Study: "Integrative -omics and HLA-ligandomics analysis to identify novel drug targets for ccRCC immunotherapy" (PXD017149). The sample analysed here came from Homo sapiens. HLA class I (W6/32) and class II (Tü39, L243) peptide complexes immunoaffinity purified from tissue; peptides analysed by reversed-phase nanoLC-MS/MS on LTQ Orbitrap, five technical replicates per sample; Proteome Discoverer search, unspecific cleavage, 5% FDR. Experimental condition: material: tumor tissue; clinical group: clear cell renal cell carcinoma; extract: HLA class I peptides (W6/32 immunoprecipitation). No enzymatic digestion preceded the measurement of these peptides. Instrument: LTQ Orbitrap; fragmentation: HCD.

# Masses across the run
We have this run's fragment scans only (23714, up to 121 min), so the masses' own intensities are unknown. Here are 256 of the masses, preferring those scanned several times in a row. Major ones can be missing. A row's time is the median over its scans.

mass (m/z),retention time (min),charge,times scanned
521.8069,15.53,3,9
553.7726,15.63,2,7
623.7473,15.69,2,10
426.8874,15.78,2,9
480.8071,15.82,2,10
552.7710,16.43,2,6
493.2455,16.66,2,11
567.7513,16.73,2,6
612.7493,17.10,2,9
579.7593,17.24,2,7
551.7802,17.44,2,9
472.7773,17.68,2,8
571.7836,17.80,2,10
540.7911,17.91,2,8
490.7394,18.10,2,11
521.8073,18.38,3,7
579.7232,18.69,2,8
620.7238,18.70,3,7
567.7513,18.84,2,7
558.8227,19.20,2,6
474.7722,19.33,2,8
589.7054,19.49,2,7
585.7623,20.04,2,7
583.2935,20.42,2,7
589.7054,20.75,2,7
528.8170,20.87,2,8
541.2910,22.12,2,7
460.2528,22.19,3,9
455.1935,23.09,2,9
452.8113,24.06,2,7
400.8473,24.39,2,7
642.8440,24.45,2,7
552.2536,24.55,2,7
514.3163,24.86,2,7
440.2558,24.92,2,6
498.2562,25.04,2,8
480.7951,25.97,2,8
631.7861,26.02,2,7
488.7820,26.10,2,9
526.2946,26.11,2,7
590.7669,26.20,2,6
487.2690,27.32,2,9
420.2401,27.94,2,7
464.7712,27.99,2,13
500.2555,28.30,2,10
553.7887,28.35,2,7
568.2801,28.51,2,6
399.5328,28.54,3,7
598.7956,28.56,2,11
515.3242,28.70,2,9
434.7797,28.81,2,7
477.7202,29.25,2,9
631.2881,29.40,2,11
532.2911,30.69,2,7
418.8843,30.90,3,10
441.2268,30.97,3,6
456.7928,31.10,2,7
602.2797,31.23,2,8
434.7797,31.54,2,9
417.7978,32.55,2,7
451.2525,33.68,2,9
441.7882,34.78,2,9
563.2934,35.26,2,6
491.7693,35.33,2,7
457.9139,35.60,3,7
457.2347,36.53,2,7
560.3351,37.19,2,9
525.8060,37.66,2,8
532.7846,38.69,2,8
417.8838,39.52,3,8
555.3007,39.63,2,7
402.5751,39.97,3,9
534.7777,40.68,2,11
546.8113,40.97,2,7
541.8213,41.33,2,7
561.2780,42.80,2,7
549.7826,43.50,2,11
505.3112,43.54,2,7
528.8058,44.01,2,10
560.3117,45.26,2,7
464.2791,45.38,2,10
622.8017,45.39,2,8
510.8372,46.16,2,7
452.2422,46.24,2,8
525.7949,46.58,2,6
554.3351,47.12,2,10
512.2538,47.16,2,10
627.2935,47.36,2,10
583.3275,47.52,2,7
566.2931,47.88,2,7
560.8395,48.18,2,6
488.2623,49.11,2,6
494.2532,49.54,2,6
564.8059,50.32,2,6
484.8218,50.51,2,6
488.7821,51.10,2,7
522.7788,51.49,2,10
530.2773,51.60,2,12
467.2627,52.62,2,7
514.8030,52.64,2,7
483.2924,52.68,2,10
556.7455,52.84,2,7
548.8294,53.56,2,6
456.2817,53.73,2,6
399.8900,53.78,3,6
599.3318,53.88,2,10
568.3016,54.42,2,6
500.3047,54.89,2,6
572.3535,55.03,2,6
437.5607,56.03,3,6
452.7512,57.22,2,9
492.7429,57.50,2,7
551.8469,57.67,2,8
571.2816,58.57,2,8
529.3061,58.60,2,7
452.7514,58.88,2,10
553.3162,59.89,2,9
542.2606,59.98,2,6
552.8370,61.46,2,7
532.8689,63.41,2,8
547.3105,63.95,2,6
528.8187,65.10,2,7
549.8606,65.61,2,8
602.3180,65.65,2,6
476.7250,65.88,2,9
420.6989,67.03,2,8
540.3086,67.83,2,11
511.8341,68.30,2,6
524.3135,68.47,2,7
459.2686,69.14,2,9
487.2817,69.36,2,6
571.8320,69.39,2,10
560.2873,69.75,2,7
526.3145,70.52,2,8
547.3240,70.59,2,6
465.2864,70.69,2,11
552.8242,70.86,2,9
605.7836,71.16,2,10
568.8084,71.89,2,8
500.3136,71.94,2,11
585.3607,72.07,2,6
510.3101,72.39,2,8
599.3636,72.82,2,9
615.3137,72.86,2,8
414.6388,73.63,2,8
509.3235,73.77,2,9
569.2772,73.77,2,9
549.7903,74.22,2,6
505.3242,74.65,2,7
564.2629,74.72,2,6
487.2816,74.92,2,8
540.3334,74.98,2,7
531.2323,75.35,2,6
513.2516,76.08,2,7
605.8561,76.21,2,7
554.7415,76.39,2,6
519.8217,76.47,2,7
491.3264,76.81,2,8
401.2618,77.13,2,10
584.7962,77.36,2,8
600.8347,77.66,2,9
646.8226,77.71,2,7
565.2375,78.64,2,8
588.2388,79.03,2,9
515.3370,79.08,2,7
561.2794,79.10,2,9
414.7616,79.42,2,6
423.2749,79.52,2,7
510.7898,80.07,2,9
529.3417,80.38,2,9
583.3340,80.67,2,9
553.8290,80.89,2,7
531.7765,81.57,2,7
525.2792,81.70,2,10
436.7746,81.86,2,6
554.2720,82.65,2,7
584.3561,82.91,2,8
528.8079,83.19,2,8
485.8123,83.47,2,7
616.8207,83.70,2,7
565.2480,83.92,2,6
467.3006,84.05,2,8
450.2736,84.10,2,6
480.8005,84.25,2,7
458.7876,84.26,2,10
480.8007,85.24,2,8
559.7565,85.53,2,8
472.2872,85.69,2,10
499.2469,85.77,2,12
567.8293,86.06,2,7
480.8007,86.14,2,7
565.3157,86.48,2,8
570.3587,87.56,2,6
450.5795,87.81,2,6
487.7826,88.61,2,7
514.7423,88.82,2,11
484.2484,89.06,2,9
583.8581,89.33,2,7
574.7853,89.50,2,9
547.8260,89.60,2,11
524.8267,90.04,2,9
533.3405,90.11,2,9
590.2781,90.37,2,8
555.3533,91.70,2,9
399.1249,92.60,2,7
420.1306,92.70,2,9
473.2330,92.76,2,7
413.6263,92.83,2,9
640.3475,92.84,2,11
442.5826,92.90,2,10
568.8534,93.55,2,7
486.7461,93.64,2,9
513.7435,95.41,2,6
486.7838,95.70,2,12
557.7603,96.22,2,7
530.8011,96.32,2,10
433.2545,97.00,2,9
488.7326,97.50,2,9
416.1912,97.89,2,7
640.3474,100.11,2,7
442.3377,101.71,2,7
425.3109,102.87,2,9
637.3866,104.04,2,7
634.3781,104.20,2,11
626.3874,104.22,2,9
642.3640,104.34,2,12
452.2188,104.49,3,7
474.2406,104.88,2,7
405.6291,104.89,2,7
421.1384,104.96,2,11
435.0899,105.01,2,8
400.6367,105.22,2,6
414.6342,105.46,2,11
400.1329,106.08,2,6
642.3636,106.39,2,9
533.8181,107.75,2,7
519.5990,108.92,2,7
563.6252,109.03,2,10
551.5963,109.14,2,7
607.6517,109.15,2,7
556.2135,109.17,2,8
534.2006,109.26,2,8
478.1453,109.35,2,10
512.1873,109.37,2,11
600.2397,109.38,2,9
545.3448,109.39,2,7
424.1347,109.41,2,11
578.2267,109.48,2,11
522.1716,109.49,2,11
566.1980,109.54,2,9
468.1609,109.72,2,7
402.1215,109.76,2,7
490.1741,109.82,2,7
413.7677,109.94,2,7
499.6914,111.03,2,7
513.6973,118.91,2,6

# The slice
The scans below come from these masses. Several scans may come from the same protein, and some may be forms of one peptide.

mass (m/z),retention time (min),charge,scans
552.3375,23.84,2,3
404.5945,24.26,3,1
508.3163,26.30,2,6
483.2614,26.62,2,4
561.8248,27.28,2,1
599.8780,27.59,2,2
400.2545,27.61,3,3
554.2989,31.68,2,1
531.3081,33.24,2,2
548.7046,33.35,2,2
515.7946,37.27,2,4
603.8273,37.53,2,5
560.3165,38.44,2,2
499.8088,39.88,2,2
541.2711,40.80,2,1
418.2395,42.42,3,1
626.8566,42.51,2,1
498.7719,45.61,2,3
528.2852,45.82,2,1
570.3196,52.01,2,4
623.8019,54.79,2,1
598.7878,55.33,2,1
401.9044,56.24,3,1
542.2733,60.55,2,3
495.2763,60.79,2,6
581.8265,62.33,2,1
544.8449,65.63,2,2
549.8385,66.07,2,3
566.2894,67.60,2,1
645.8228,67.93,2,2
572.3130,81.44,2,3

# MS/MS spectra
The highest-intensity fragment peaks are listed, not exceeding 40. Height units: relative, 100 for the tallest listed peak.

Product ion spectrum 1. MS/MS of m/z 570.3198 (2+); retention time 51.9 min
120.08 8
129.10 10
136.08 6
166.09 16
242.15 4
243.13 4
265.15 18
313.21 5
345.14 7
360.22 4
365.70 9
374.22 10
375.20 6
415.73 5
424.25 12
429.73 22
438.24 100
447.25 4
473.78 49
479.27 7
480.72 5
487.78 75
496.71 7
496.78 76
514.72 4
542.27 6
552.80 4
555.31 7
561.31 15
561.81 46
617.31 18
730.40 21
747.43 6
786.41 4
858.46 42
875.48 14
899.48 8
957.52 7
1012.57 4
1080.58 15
ID: RRSSFLQVF, almost certain, 99%
Protein: Protein transport protein Sec23A (SEC23A, Q15436)
Assignments: 166.09 (y1), 265.15 (y2), 313.21 (b2), 747.43 (b6), 374.22 (b6++), 875.48 (b7), 438.24 (b7++), 487.78 (b8++), 375.20 (y3-H2O), 617.31 (b5-NH3), 730.40 (b6-NH3), 365.70 (b6-NH3++), 858.46 (b7-NH3), 429.73 (b7-NH3++), 957.52 (b8-NH3), 479.27 (b8-NH3++), 561.31 (parent-H2O++), 561.81 (parent-NH3++), 242.15 (int. LQ), 120.08 (Imm-F)

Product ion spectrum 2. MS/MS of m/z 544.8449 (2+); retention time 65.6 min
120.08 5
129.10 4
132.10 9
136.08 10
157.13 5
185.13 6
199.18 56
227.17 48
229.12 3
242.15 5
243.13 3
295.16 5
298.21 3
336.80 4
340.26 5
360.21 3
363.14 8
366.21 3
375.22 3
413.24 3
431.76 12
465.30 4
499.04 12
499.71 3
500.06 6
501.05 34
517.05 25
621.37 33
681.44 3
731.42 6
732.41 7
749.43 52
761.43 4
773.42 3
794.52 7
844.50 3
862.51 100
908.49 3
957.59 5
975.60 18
ID: ILLQGRLYL, almost certain, 99%
Protein: Protein Aster-A (GRAMD1A, Q96CP6) (or a close relative)
Assignments: 132.10 (y1), 295.16 (y2), 621.37 (y5), 749.43 (y6), 375.22 (y6++), 862.51 (y7), 431.76 (y7++), 975.60 (y8), 227.17 (b2), 340.26 (b3), 681.44 (b6), 794.52 (b7), 957.59 (b8), 732.41 (y6-NH3), 199.18 (a2), 242.15 (int. LQ), 136.08 (Imm-Y)

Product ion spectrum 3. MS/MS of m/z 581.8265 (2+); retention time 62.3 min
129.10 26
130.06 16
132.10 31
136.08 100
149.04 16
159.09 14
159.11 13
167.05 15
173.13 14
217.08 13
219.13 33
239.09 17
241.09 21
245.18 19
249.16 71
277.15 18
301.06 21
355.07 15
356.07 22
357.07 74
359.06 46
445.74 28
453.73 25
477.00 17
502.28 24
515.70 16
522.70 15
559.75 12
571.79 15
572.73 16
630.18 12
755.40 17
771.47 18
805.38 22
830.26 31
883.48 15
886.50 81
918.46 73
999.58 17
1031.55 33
ID: YLDQRELLL, almost certain, 99%
Protein: Conserved oligomeric Golgi complex subunit 3 (COG3, Q96JB2)
Assignments: 132.10 (y1), 245.18 (y2), 771.47 (y6), 886.50 (y7), 999.58 (y8), 277.15 (b2), 805.38 (b6), 918.46 (b7), 1031.55 (b8), 249.16 (a2), 136.08 (Imm-Y)

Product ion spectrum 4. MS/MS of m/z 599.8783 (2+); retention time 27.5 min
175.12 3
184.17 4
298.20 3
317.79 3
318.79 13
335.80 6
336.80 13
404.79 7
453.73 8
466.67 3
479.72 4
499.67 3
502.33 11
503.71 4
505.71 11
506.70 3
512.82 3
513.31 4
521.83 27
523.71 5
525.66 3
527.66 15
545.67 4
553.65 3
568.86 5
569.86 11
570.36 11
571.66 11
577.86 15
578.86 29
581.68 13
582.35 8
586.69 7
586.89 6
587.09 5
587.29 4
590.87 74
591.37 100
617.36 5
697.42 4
ID: RRLRDLLTR, highly likely, 95%
Protein: Delta(3,5)-Delta(2,4)-dienoyl-CoA isomerase, mitochondrial (ECH1, Q13011)
Assignments: 175.12 (y1), 502.33 (y4), 617.36 (y5), 521.83 (y8++), 697.42 (b5), 512.82 (b8++), 513.31 (y8-NH3++), 590.87 (parent-H2O++), 591.37 (parent-NH3++)

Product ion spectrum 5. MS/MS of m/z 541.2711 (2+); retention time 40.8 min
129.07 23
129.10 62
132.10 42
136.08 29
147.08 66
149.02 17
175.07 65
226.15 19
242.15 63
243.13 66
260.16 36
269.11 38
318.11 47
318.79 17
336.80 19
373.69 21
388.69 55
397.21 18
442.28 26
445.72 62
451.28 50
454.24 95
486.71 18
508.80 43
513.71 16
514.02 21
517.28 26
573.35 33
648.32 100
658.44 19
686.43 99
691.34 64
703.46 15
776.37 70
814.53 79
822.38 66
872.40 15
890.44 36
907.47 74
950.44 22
ID: SSPKQYMQL, almost certain, 98%
Protein: Surfeit locus protein 4 (SURF4, O15260)
Assignments: 132.10 (y1), 260.16 (y2), 907.47 (y7), 454.24 (y7++), 175.07 (b2), 691.34 (b6), 822.38 (b7), 950.44 (b8), 242.15 (y2-H2O), 243.13 (y2-NH3), 890.44 (y7-NH3), 445.72 (y7-NH3++), 147.08 (a2), 226.15 (int. PK), 517.28 (int. PKQY), 648.32 (int. PKQYM), 776.37 (int. PKQYMQ), 136.08 (Imm-Y)
Probable co-eluting peptide: GRVFIIKSY (2+, m/z 541.82): 269.11 (y2), 397.21 (y3), 573.35 (b5), 686.43 (b6), 814.53 (b7)

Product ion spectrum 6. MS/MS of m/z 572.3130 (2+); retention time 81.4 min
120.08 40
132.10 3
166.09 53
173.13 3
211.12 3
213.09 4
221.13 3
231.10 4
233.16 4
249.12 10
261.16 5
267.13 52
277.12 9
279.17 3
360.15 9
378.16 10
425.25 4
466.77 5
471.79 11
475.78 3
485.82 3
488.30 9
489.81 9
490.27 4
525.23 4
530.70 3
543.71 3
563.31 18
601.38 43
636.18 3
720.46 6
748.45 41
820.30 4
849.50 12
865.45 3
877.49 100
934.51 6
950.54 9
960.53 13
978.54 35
ID: ARLFIFETF, almost certain, 99%
Protein: Eukaryotic translation initiation factor 3 subunit E (EIF3E, P60228)
Assignments: 166.09 (y1), 267.13 (y2), 488.30 (b4), 601.38 (b5), 748.45 (b6), 877.49 (b7), 978.54 (b8), 249.12 (y2-H2O), 378.16 (y3-H2O), 525.23 (y4-H2O), 211.12 (b2-NH3), 960.53 (b8-H2O), 720.46 (a6), 849.50 (a7), 950.54 (a8), 563.31 (parent-H2O++), 213.09 (int. ET-H2O), 231.10 (int. ET), 233.16 (int. LF-CO), 261.16 (int. LF), 277.12 (int. FE), 120.08 (Imm-F)

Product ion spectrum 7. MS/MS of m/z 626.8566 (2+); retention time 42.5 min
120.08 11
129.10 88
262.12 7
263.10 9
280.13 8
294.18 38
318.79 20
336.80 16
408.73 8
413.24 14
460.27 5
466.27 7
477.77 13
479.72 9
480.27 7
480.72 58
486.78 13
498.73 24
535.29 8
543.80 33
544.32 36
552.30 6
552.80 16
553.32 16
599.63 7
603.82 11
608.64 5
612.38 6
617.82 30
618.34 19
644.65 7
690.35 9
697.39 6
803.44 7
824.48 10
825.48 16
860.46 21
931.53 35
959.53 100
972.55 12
ID: KRFEELGVKF, almost certain, 99%
Protein: Lactoylglutathione lyase (GLO1, Q04760)
Assignments: 294.18 (y2), 690.35 (b5), 803.44 (b6), 860.46 (b7), 959.53 (b8), 480.27 (b8++), 544.32 (b9++), 931.53 (a8), 618.34 (parent-NH3++), 120.08 (Imm-F)

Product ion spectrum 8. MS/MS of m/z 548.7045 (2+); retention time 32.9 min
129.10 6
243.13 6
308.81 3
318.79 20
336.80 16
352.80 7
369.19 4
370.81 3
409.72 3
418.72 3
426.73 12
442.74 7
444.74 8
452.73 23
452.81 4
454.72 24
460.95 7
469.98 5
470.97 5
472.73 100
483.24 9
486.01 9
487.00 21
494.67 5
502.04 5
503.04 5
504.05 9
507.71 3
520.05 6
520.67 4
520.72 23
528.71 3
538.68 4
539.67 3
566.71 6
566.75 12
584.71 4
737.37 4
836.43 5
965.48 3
ID: no peptide assigned

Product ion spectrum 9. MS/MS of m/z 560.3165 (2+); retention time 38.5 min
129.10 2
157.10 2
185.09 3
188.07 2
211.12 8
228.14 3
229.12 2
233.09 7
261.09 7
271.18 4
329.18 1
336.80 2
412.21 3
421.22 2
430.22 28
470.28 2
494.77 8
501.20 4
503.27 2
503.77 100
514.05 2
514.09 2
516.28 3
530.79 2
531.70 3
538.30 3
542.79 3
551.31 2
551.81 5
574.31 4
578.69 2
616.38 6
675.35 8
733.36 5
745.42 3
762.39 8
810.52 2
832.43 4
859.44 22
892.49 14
ID: ARFETQVRL, almost certain, 99%
Protein: Golgin subfamily B member 1 (GOLGB1, Q14789)
Assignments: 616.38 (y5), 745.42 (y6), 892.49 (y7), 228.14 (b2), 733.36 (b6), 832.43 (b7), 494.77 (b8++), 271.18 (y2-NH3), 516.28 (y8-NH3++), 211.12 (b2-NH3), 551.31 (parent-H2O++), 551.81 (parent-NH3++)

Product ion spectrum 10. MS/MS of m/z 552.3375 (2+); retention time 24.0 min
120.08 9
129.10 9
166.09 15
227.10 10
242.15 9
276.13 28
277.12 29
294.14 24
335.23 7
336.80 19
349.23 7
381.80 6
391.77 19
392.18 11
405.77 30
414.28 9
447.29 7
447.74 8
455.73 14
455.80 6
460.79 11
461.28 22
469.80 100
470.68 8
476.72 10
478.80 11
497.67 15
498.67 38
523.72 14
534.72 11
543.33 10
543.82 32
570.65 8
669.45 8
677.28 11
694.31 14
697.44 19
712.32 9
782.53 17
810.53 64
ID: KRKGQVIQF, highly likely, 90%
Protein: Large ribosomal subunit protein eL42 (RPL36A, P83881) (or a close relative)
Assignments: 166.09 (y1), 294.14 (y2), 697.44 (b6), 349.23 (b6++), 810.53 (b7), 405.77 (b7++), 469.80 (b8++), 276.13 (y2-H2O), 277.12 (y2-NH3), 460.79 (b8-H2O++), 461.28 (b8-NH3++), 669.45 (a6), 782.53 (a7), 543.33 (parent-H2O++), 543.82 (parent-NH3++), 242.15 (int. IQ), 120.08 (Imm-F)

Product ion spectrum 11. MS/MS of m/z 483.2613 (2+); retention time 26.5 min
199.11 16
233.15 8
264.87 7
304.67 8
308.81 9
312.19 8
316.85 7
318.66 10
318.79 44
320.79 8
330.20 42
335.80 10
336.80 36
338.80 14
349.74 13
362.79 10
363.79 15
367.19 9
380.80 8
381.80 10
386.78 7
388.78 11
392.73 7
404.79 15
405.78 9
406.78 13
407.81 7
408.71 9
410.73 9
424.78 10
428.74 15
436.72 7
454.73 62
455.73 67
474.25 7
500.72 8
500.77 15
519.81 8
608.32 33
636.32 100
ID: GRHEGVPTL, highly likely, 90%
Protein: E3 ubiquitin-protein ligase RNF126 (RNF126, Q9BV68)
Assignments: 233.15 (y2), 330.20 (y3), 636.32 (b6), 318.66 (b6++), 367.19 (b7++), 312.19 (y3-H2O), 408.71 (b8-H2O++), 608.32 (a6), 474.25 (parent-H2O++)

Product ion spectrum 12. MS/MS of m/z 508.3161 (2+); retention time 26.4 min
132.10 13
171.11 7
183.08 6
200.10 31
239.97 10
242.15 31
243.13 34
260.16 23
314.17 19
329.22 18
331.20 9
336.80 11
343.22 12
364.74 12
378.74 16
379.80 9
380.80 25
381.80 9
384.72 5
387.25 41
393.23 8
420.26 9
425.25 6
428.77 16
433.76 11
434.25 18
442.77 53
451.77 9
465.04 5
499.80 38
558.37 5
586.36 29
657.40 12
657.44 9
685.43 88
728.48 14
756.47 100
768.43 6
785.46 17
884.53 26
ID: KRTTVVAQL, almost certain, 99%
Protein: Eukaryotic translation initiation factor 3 subunit E (EIF3E, P60228)
Assignments: 132.10 (y1), 260.16 (y2), 331.20 (y3), 586.36 (b5), 685.43 (b6), 343.22 (b6++), 756.47 (b7), 378.74 (b7++), 884.53 (b8), 442.77 (b8++), 242.15 (y2-H2O), 243.13 (y2-NH3), 314.17 (y3-NH3), 433.76 (b8-H2O++), 434.25 (b8-NH3++), 558.37 (a5), 728.48 (a7), 499.80 (parent-NH3++), 171.11 (int. VA), 200.10 (int. AQ)

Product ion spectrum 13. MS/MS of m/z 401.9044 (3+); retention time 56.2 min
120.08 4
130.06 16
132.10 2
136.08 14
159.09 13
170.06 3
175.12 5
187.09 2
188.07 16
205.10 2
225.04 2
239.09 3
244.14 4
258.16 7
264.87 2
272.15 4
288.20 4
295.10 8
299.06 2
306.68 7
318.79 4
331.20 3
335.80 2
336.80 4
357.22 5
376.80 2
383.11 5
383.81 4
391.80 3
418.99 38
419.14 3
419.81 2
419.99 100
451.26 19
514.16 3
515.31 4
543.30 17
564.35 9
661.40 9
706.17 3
ID: SRIWPLYLR, almost certain, 99%
Protein: Pre-mRNA-splicing factor SYF1 (XAB2, Q9HCS7)
Assignments: 175.12 (y1), 288.20 (y2), 451.26 (y3), 564.35 (y4), 661.40 (y5), 331.20 (y5++), 244.14 (b2), 357.22 (b3), 543.30 (b4), 272.15 (b4++), 515.31 (a4), 136.08 (Imm-Y), 159.09 (Imm-W)

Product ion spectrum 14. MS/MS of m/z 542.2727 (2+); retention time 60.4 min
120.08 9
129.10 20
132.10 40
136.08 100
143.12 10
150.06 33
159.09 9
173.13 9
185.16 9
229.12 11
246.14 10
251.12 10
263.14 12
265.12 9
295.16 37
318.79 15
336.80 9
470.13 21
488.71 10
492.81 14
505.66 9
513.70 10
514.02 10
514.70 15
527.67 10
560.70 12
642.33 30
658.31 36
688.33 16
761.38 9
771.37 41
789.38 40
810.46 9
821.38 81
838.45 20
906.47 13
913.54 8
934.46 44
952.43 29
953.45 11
ID: KLDDCITYI, highly likely, 90%
Protein: Conserved oligomeric Golgi complex subunit 3 (COG3, Q96JB2)
Assignments: 132.10 (y1), 295.16 (y2), 688.33 (b6), 789.38 (b7), 952.43 (b8), 771.37 (b7-H2O), 761.38 (a7), 136.08 (Imm-Y)

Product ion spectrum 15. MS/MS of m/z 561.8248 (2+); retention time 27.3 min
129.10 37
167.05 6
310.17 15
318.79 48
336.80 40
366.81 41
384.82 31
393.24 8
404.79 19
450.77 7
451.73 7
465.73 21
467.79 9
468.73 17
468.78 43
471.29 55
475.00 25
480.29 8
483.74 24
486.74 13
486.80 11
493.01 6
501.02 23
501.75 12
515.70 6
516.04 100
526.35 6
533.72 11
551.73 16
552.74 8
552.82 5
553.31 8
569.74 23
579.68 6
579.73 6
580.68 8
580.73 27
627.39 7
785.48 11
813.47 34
ID: GRKALTWKY, highly likely, 95%
Protein: F-box only protein 21 (FBXO21, O94952)
Assignments: 310.17 (y2), 526.35 (b5), 627.39 (b6), 813.47 (b7), 471.29 (b8++), 785.48 (a7), 552.82 (parent-H2O++), 553.31 (parent-NH3++)

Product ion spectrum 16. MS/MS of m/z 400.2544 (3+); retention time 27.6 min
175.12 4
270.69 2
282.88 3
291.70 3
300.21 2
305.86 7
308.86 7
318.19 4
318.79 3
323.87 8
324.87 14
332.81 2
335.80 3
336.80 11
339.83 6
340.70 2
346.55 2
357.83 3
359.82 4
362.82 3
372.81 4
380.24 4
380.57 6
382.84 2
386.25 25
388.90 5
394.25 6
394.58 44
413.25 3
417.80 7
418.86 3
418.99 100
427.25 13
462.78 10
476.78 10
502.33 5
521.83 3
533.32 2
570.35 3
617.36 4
Same neutral mass as scan 4, at another charge and at about the same time. The peaks in common include that scan's y1, y4, y5 and y8++.
ID: RRLRDLLTR, almost certain, 99%
Protein: Delta(3,5)-Delta(2,4)-dienoyl-CoA isomerase, mitochondrial (ECH1, Q13011)
Assignments: 175.12 (y1), 502.33 (y4), 617.36 (y5), 521.83 (y8++), 291.70 (b4++), 340.70 (b5-NH3++), 394.25 (parent-H2O+++), 394.58 (parent-NH3+++)

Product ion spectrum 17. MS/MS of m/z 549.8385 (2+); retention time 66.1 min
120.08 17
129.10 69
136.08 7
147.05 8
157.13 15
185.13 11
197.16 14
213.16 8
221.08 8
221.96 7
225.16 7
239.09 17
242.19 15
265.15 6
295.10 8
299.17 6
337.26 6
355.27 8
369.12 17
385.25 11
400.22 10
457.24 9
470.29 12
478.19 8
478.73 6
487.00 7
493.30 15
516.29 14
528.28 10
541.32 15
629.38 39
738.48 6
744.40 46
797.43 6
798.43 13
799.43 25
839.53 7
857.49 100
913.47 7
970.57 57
ID: KLLDLMPRL, almost certain, 99%
Protein: Integrator complex subunit 4 (INTS4, Q96HW7)
Assignments: 385.25 (y3), 516.29 (y4), 629.38 (y5), 744.40 (y6), 857.49 (y7), 970.57 (y8), 242.19 (b2), 355.27 (b3), 470.29 (b4), 225.16 (b2-NH3), 337.26 (b3-H2O), 541.32 (parent-NH3++)

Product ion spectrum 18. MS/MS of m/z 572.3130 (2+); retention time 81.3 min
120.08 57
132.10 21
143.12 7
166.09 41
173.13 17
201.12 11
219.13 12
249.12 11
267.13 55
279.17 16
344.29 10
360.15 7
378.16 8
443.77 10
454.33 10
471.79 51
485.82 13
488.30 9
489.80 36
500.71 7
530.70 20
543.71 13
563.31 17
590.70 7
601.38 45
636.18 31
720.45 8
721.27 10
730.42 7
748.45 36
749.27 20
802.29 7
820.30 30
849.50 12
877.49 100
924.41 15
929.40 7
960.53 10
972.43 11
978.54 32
The same precursor as scan 6 and at about the same time. Shared peaks include scan 6's b4, b5, b6, b7, b8, y1 and y2.
ID: ARLFIFETF, almost certain, 99%
Protein: Eukaryotic translation initiation factor 3 subunit E (EIF3E, P60228)
Assignments: 166.09 (y1), 267.13 (y2), 488.30 (b4), 601.38 (b5), 748.45 (b6), 877.49 (b7), 978.54 (b8), 249.12 (y2-H2O), 378.16 (y3-H2O), 960.53 (b8-H2O), 720.45 (a6), 849.50 (a7), 563.31 (parent-H2O++), 120.08 (Imm-F)

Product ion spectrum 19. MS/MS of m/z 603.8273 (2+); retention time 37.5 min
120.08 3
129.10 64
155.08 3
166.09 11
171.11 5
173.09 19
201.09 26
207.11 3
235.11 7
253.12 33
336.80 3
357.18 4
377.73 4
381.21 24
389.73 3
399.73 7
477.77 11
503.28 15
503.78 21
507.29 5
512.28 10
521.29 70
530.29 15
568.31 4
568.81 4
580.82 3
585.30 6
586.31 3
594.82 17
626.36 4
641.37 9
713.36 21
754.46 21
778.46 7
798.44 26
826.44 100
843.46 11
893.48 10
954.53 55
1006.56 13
ID: AELDRQIKSF, almost certain, 99%
Protein: Spectrin alpha chain, non-erythrocytic 1 (SPTAN1, Q13813)
Assignments: 166.09 (y1), 253.12 (y2), 381.21 (y3), 778.46 (y6), 389.73 (y6++), 893.48 (y7), 1006.56 (y8), 503.78 (y8++), 568.31 (y9++), 201.09 (b2), 585.30 (b5), 713.36 (b6), 357.18 (b6++), 826.44 (b7), 954.53 (b8), 477.77 (b8++), 521.29 (b9++), 235.11 (y2-H2O), 512.28 (b9-H2O++), 173.09 (a2), 798.44 (a7), 594.82 (parent-H2O++), 120.08 (Imm-F), 568.81 (y9++ isotope)

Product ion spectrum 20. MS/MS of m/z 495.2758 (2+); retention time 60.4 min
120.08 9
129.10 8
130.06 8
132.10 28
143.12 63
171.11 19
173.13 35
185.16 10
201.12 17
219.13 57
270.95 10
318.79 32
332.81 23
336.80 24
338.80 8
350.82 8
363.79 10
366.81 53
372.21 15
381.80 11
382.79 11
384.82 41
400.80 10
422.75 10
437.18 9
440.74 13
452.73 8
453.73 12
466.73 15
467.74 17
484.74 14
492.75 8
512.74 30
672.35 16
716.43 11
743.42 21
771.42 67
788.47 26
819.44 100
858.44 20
ID: GLCERLVSL, almost certain, 99%
Protein: DNA-dependent protein kinase catalytic subunit (PRKDC, P78527)
Assignments: 132.10 (y1), 219.13 (y2), 716.43 (y6), 819.44 (y7), 171.11 (b2), 672.35 (b6), 771.42 (b7), 858.44 (b8), 201.12 (y2-H2O), 143.12 (a2), 743.42 (a7)

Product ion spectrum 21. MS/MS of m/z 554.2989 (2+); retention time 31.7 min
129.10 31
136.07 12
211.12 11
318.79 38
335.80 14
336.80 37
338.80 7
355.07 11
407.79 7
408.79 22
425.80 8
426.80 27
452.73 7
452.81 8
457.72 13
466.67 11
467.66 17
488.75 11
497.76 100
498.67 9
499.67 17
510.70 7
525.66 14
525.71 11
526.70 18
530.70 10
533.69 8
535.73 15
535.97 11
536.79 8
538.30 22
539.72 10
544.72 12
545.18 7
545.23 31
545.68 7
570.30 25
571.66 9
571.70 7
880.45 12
ID: ARLNDSYRL, highly likely, 90%
Protein: Spectrin alpha chain, non-erythrocytic 1 (SPTAN1, Q13813)
Assignments: 538.30 (y4), 880.45 (y7), 570.30 (b5), 488.75 (b8++), 211.12 (b2-NH3), 136.07 (Imm-Y)

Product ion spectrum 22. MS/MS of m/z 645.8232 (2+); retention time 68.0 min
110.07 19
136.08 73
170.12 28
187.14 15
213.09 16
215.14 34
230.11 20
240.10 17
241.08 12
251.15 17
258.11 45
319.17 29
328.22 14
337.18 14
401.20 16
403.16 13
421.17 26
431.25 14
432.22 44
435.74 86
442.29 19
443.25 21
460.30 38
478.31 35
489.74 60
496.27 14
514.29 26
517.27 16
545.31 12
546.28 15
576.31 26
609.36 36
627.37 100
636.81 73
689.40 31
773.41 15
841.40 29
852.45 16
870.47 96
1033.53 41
ID: QEYPDLIHIY, almost certain, 99%
Protein: Nuclear autoantigen Sp-100 (SP100, P23497) (or a close relative)
Assignments: 432.22 (y3), 545.31 (y4), 773.41 (y6), 870.47 (y7), 435.74 (y7++), 1033.53 (y8), 517.27 (y8++), 258.11 (b2), 421.17 (b3), 852.45 (y7-H2O), 240.10 (b2-H2O), 241.08 (b2-NH3), 403.16 (b3-H2O), 841.40 (b7-H2O), 489.74 (b8-H2O++), 546.28 (b9-H2O++), 230.11 (a2), 636.81 (parent-H2O++), 213.09 (int. PD), 251.15 (int. IH), 576.31 (int. PDLIH), 689.40 (int. PDLIHI), 110.07 (Imm-H), 136.08 (Imm-Y)

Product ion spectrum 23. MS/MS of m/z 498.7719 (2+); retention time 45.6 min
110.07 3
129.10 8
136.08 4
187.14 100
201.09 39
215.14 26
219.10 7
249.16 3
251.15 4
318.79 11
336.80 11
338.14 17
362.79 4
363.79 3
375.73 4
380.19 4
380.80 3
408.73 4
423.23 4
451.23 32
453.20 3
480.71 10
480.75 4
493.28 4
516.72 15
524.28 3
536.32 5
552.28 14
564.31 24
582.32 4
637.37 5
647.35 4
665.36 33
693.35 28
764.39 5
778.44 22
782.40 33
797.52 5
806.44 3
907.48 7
ID: TLAEHIIEA, almost certain, 99%
Protein: Calmodulin-binding transcription activator 1 (CAMTA1, Q9Y6Y1)
Assignments: 219.10 (y2), 582.32 (y5), 782.40 (y7), 215.14 (b2), 552.28 (b5), 665.36 (b6), 778.44 (b7), 907.48 (b8), 201.09 (y2-H2O), 564.31 (y5-H2O), 693.35 (y6-H2O), 764.39 (y7-H2O), 647.35 (b6-H2O), 187.14 (a2), 524.28 (a5), 637.37 (a6), 251.15 (int. HI), 338.14 (int. AEH), 380.19 (int. EHI), 451.23 (int. LAEH), 493.28 (int. EHII), 110.07 (Imm-H)

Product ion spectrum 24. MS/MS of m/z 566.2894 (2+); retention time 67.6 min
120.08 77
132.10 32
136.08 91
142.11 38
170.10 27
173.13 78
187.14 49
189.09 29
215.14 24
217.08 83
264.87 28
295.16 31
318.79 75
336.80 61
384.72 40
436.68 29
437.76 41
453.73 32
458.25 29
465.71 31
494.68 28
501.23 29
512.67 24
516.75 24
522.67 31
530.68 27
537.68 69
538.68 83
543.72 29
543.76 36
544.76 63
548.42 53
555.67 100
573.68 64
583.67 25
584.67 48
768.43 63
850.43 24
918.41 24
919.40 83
ID: SEFPTLKYF, highly likely, 90%
Protein: Protein disulfide-isomerase A5 (PDIA5, Q14554)
Assignments: 768.43 (y6), 384.72 (y6++), 458.25 (y7++), 217.08 (b2), 189.09 (a2), 120.08 (Imm-F), 136.08 (Imm-Y)

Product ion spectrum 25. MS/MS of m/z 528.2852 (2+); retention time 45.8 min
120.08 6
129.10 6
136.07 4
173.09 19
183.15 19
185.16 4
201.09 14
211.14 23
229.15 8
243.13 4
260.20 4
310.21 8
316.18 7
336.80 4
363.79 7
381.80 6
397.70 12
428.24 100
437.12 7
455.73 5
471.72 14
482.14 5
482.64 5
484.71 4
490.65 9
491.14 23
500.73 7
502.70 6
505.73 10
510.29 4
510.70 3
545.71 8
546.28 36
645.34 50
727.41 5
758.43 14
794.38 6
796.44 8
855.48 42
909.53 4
ID: AEPLVGQRW, almost certain, 99%
Protein: Growth/differentiation factor 7 (GDF7, Q7Z4P5)
Assignments: 546.28 (y4), 645.34 (y5), 758.43 (y6), 855.48 (y7), 428.24 (y7++), 201.09 (b2), 510.29 (b5), 173.09 (a2), 183.15 (int. PL-CO), 211.14 (int. PL), 310.21 (int. PLV)

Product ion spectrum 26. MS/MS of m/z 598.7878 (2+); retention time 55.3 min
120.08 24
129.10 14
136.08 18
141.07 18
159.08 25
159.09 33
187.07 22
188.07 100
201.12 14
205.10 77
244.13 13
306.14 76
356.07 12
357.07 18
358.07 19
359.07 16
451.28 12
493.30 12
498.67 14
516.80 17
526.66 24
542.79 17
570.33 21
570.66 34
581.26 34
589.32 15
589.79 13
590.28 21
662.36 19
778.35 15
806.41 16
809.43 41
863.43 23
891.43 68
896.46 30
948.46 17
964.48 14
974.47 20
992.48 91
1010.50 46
ID: GENSFRSLTW, almost certain, 99%
Protein: Nuclear autoantigen Sp-100 (SP100, P23497)
Assignments: 205.10 (y1), 306.14 (y2), 662.36 (y5), 809.43 (y6), 896.46 (y7), 1010.50 (y8), 187.07 (b2), 778.35 (b7), 891.43 (b8), 992.48 (b9), 974.47 (b9-H2O), 159.08 (a2), 863.43 (a8), 964.48 (a9), 589.79 (parent-H2O++), 590.28 (parent-NH3++), 201.12 (int. SL), 120.08 (Imm-F), 159.09 (Imm-W)

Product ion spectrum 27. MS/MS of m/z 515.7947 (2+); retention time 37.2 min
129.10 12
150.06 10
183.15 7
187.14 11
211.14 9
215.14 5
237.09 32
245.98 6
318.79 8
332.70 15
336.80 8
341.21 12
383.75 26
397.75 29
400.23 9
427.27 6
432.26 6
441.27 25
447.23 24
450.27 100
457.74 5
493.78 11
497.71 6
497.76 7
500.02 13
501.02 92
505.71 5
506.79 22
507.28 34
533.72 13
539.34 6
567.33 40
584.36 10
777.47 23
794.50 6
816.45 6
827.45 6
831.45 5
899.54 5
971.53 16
ID: RRTGIPISM, almost certain, 99%
Protein: F-box only protein 21 (FBXO21, O94952)
Assignments: 150.06 (y1), 237.09 (y2), 447.23 (y4), 584.36 (b5), 341.21 (b6++), 794.50 (b7), 397.75 (b7++), 441.27 (b8++), 567.33 (b5-NH3), 332.70 (b6-NH3++), 777.47 (b7-NH3), 432.26 (b8-H2O++), 506.79 (parent-H2O++), 507.28 (parent-NH3++), 183.15 (int. IP-CO), 211.14 (int. IP)

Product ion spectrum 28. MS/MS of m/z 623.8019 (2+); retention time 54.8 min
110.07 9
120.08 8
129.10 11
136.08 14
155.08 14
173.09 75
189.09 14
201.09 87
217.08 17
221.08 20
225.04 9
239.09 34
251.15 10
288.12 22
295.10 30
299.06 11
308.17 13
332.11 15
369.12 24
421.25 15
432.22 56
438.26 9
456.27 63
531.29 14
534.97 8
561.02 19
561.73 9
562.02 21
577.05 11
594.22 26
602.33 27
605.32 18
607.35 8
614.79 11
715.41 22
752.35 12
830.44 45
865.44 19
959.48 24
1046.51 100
ID: AESEDLAVHLY, almost certain, 99%
Protein: Ras-specific guanine nucleotide-releasing factor RalGPS2 (RALGPS2, Q86X27)
Assignments: 432.22 (y3), 531.29 (y4), 602.33 (y5), 715.41 (y6), 830.44 (y7), 959.48 (y8), 1046.51 (y9), 201.09 (b2), 288.12 (b3), 173.09 (a2), 614.79 (parent-H2O++), 189.09 (int. ES-CO), 217.08 (int. ES), 251.15 (int. HL), 308.17 (int. AVH), 332.11 (int. SED), 421.25 (int. LAVH), 110.07 (Imm-H), 136.08 (Imm-Y)

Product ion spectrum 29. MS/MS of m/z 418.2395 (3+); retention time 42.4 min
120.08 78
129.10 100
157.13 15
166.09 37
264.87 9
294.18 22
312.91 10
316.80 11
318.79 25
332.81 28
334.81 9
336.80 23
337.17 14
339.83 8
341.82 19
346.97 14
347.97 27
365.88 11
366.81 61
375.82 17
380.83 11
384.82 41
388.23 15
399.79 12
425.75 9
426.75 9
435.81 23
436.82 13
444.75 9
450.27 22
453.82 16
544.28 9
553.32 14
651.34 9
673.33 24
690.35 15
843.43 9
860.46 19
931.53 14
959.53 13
The same neutral mass as scan 7, in a different charge state and at about the same time. Recurring here: scan 7's b5, b7, b8 and y2.
ID: KRFEELGVKF, almost certain, 99%
Protein: Lactoylglutathione lyase (GLO1, Q04760)
Assignments: 166.09 (y1), 294.18 (y2), 450.27 (y4), 690.35 (b5), 860.46 (b7), 959.53 (b8), 544.28 (b4-NH3), 673.33 (b5-NH3), 337.17 (b5-NH3++), 843.43 (b7-NH3), 931.53 (a8), 120.08 (Imm-F)

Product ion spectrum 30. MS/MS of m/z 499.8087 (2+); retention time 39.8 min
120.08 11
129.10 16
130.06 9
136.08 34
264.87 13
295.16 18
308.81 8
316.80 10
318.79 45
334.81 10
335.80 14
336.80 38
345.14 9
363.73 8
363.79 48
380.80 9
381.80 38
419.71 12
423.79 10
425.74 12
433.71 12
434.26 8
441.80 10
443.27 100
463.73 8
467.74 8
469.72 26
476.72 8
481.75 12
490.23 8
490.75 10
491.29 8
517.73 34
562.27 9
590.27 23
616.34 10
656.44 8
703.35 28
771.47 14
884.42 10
ID: ARDALIARL, highly likely, 90%
Protein: TNFAIP3-interacting protein 2 (TNIP2, Q8NFZ5)
Assignments: 656.44 (y6), 771.47 (y7), 434.26 (b8++), 491.29 (parent-NH3++)

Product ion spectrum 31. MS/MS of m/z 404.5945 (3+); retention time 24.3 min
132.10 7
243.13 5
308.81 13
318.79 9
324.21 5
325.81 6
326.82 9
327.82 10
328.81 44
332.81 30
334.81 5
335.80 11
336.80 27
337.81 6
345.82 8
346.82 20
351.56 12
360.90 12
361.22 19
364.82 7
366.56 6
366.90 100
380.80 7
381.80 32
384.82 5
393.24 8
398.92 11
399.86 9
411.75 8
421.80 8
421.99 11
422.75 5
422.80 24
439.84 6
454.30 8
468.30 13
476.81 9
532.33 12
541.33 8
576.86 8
ID: RRKLRELQL, about even, 45% / RRKIRELQL, about even, 45%
Leucine and isoleucine cannot be told apart here.
Protein: Protein BEX3 (BEX3, Q00994) (or a close relative)
Assignments (first sequence): 132.10 (y1), 476.81 (b7++), 243.13 (y2-NH3), 411.75 (b6-NH3++), 468.30 (b7-NH3++), 532.33 (b8-NH3++), 398.92 (parent-NH3+++)

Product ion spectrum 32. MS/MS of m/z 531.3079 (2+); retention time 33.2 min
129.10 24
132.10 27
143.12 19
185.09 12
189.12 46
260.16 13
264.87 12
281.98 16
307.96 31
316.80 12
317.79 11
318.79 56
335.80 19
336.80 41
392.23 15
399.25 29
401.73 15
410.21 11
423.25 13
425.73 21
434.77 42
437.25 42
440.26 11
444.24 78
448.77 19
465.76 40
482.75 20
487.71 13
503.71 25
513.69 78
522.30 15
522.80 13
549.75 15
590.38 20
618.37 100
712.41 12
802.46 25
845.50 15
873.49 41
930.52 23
ID: KRYAVPSAGL, highly likely, 90%
Protein: DNA-dependent protein kinase catalytic subunit (PRKDC, P78527)
Assignments: 132.10 (y1), 189.12 (y2), 260.16 (y3), 444.24 (y5), 618.37 (b5), 802.46 (b7), 401.73 (b7++), 873.49 (b8), 437.25 (b8++), 930.52 (b9), 465.76 (b9++), 590.38 (a5), 845.50 (a8), 522.30 (parent-H2O++), 522.80 (parent-NH3++), 185.09 (int. PS)

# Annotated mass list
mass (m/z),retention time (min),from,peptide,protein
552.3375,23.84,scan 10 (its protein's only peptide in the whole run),KRKGQVIQF,RPL36A (or a close relative) (rests on one peptide)
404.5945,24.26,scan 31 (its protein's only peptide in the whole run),RRKLRELQL (I or L uncertain),BEX3 (or a close relative) (rests on one peptide)
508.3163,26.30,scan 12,KRTTVVAQL,EIF3E
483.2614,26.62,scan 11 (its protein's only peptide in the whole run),GRHEGVPTL,RNF126 (rests on one peptide)
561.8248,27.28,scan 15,GRKALTWKY,FBXO21
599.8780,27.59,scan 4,RRLRDLLTR,ECH1
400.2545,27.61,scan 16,RRLRDLLTR,ECH1
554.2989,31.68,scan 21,ARLNDSYRL,SPTAN1
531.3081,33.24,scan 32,KRYAVPSAGL,PRKDC
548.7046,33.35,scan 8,unlabelled,-
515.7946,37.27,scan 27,RRTGIPISM,FBXO21
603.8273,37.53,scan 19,AELDRQIKSF,SPTAN1
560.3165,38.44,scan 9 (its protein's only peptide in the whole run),ARFETQVRL,GOLGB1 (rests on one peptide)
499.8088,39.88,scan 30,ARDALIARL,TNIP2
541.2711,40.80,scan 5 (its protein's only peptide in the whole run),SSPKQYMQL,SURF4 (rests on one peptide)
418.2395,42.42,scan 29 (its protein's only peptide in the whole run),KRFEELGVKF,GLO1 (rests on one peptide)
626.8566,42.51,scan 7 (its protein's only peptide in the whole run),KRFEELGVKF,GLO1 (rests on one peptide)
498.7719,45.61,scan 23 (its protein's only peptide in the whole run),TLAEHIIEA,CAMTA1 (rests on one peptide)
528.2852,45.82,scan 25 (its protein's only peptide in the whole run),AEPLVGQRW,GDF7 (rests on one peptide)
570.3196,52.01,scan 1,RRSSFLQVF,SEC23A
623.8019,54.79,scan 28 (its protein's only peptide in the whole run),AESEDLAVHLY,RALGPS2 (rests on one peptide)
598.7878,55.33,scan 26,GENSFRSLTW,SP100
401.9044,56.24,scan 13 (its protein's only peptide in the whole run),SRIWPLYLR,XAB2 (rests on one peptide)
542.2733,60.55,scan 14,KLDDCITYI,COG3
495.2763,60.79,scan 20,GLCERLVSL,PRKDC
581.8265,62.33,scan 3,YLDQRELLL,COG3
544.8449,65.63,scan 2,ILLQGRLYL,GRAMD1A (or a close relative)
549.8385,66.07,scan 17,KLLDLMPRL,INTS4
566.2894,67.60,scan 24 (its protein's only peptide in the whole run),SEFPTLKYF,PDIA5 (rests on one peptide)
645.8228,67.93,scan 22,QEYPDLIHIY,SP100 (or a close relative)
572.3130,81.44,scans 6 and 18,ARLFIFETF,EIF3E

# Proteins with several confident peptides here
- Scans 3 and 14: 2 peptides of Conserved oligomeric Golgi complex subunit 3 (COG3, Q96JB2). These scans cover residues 228-236 and 335-343 of its 828 residues.
- Scans 6, 12 and 18: 2 peptides of Eukaryotic translation initiation factor 3 subunit E (EIF3E, P60228). These scans cover residues 73-81 and 336-344 of its 445 residues.
- Scans 15 and 27: 2 peptides of F-box only protein 21 (FBXO21, O94952). These scans cover residues 156-164 and 296-304 of its 628 residues.
- Scans 19 and 21: 2 peptides of Spectrin alpha chain, non-erythrocytic 1 (SPTAN1, Q13813). These scans cover residues 355-363 and 2151-2160 of its 2472 residues.
- Scans 20 and 32: 2 peptides of DNA-dependent protein kinase catalytic subunit (PRKDC, P78527). These scans cover residues 263-272 and 1523-1531 of its 4128 residues.
- Scans 22 and 26: 2 peptides of Nuclear autoantigen Sp-100 (SP100, P23497). These scans cover residues 132-141 and 177-186 of its 879 residues. 1 of the peptides could also come from a close relative.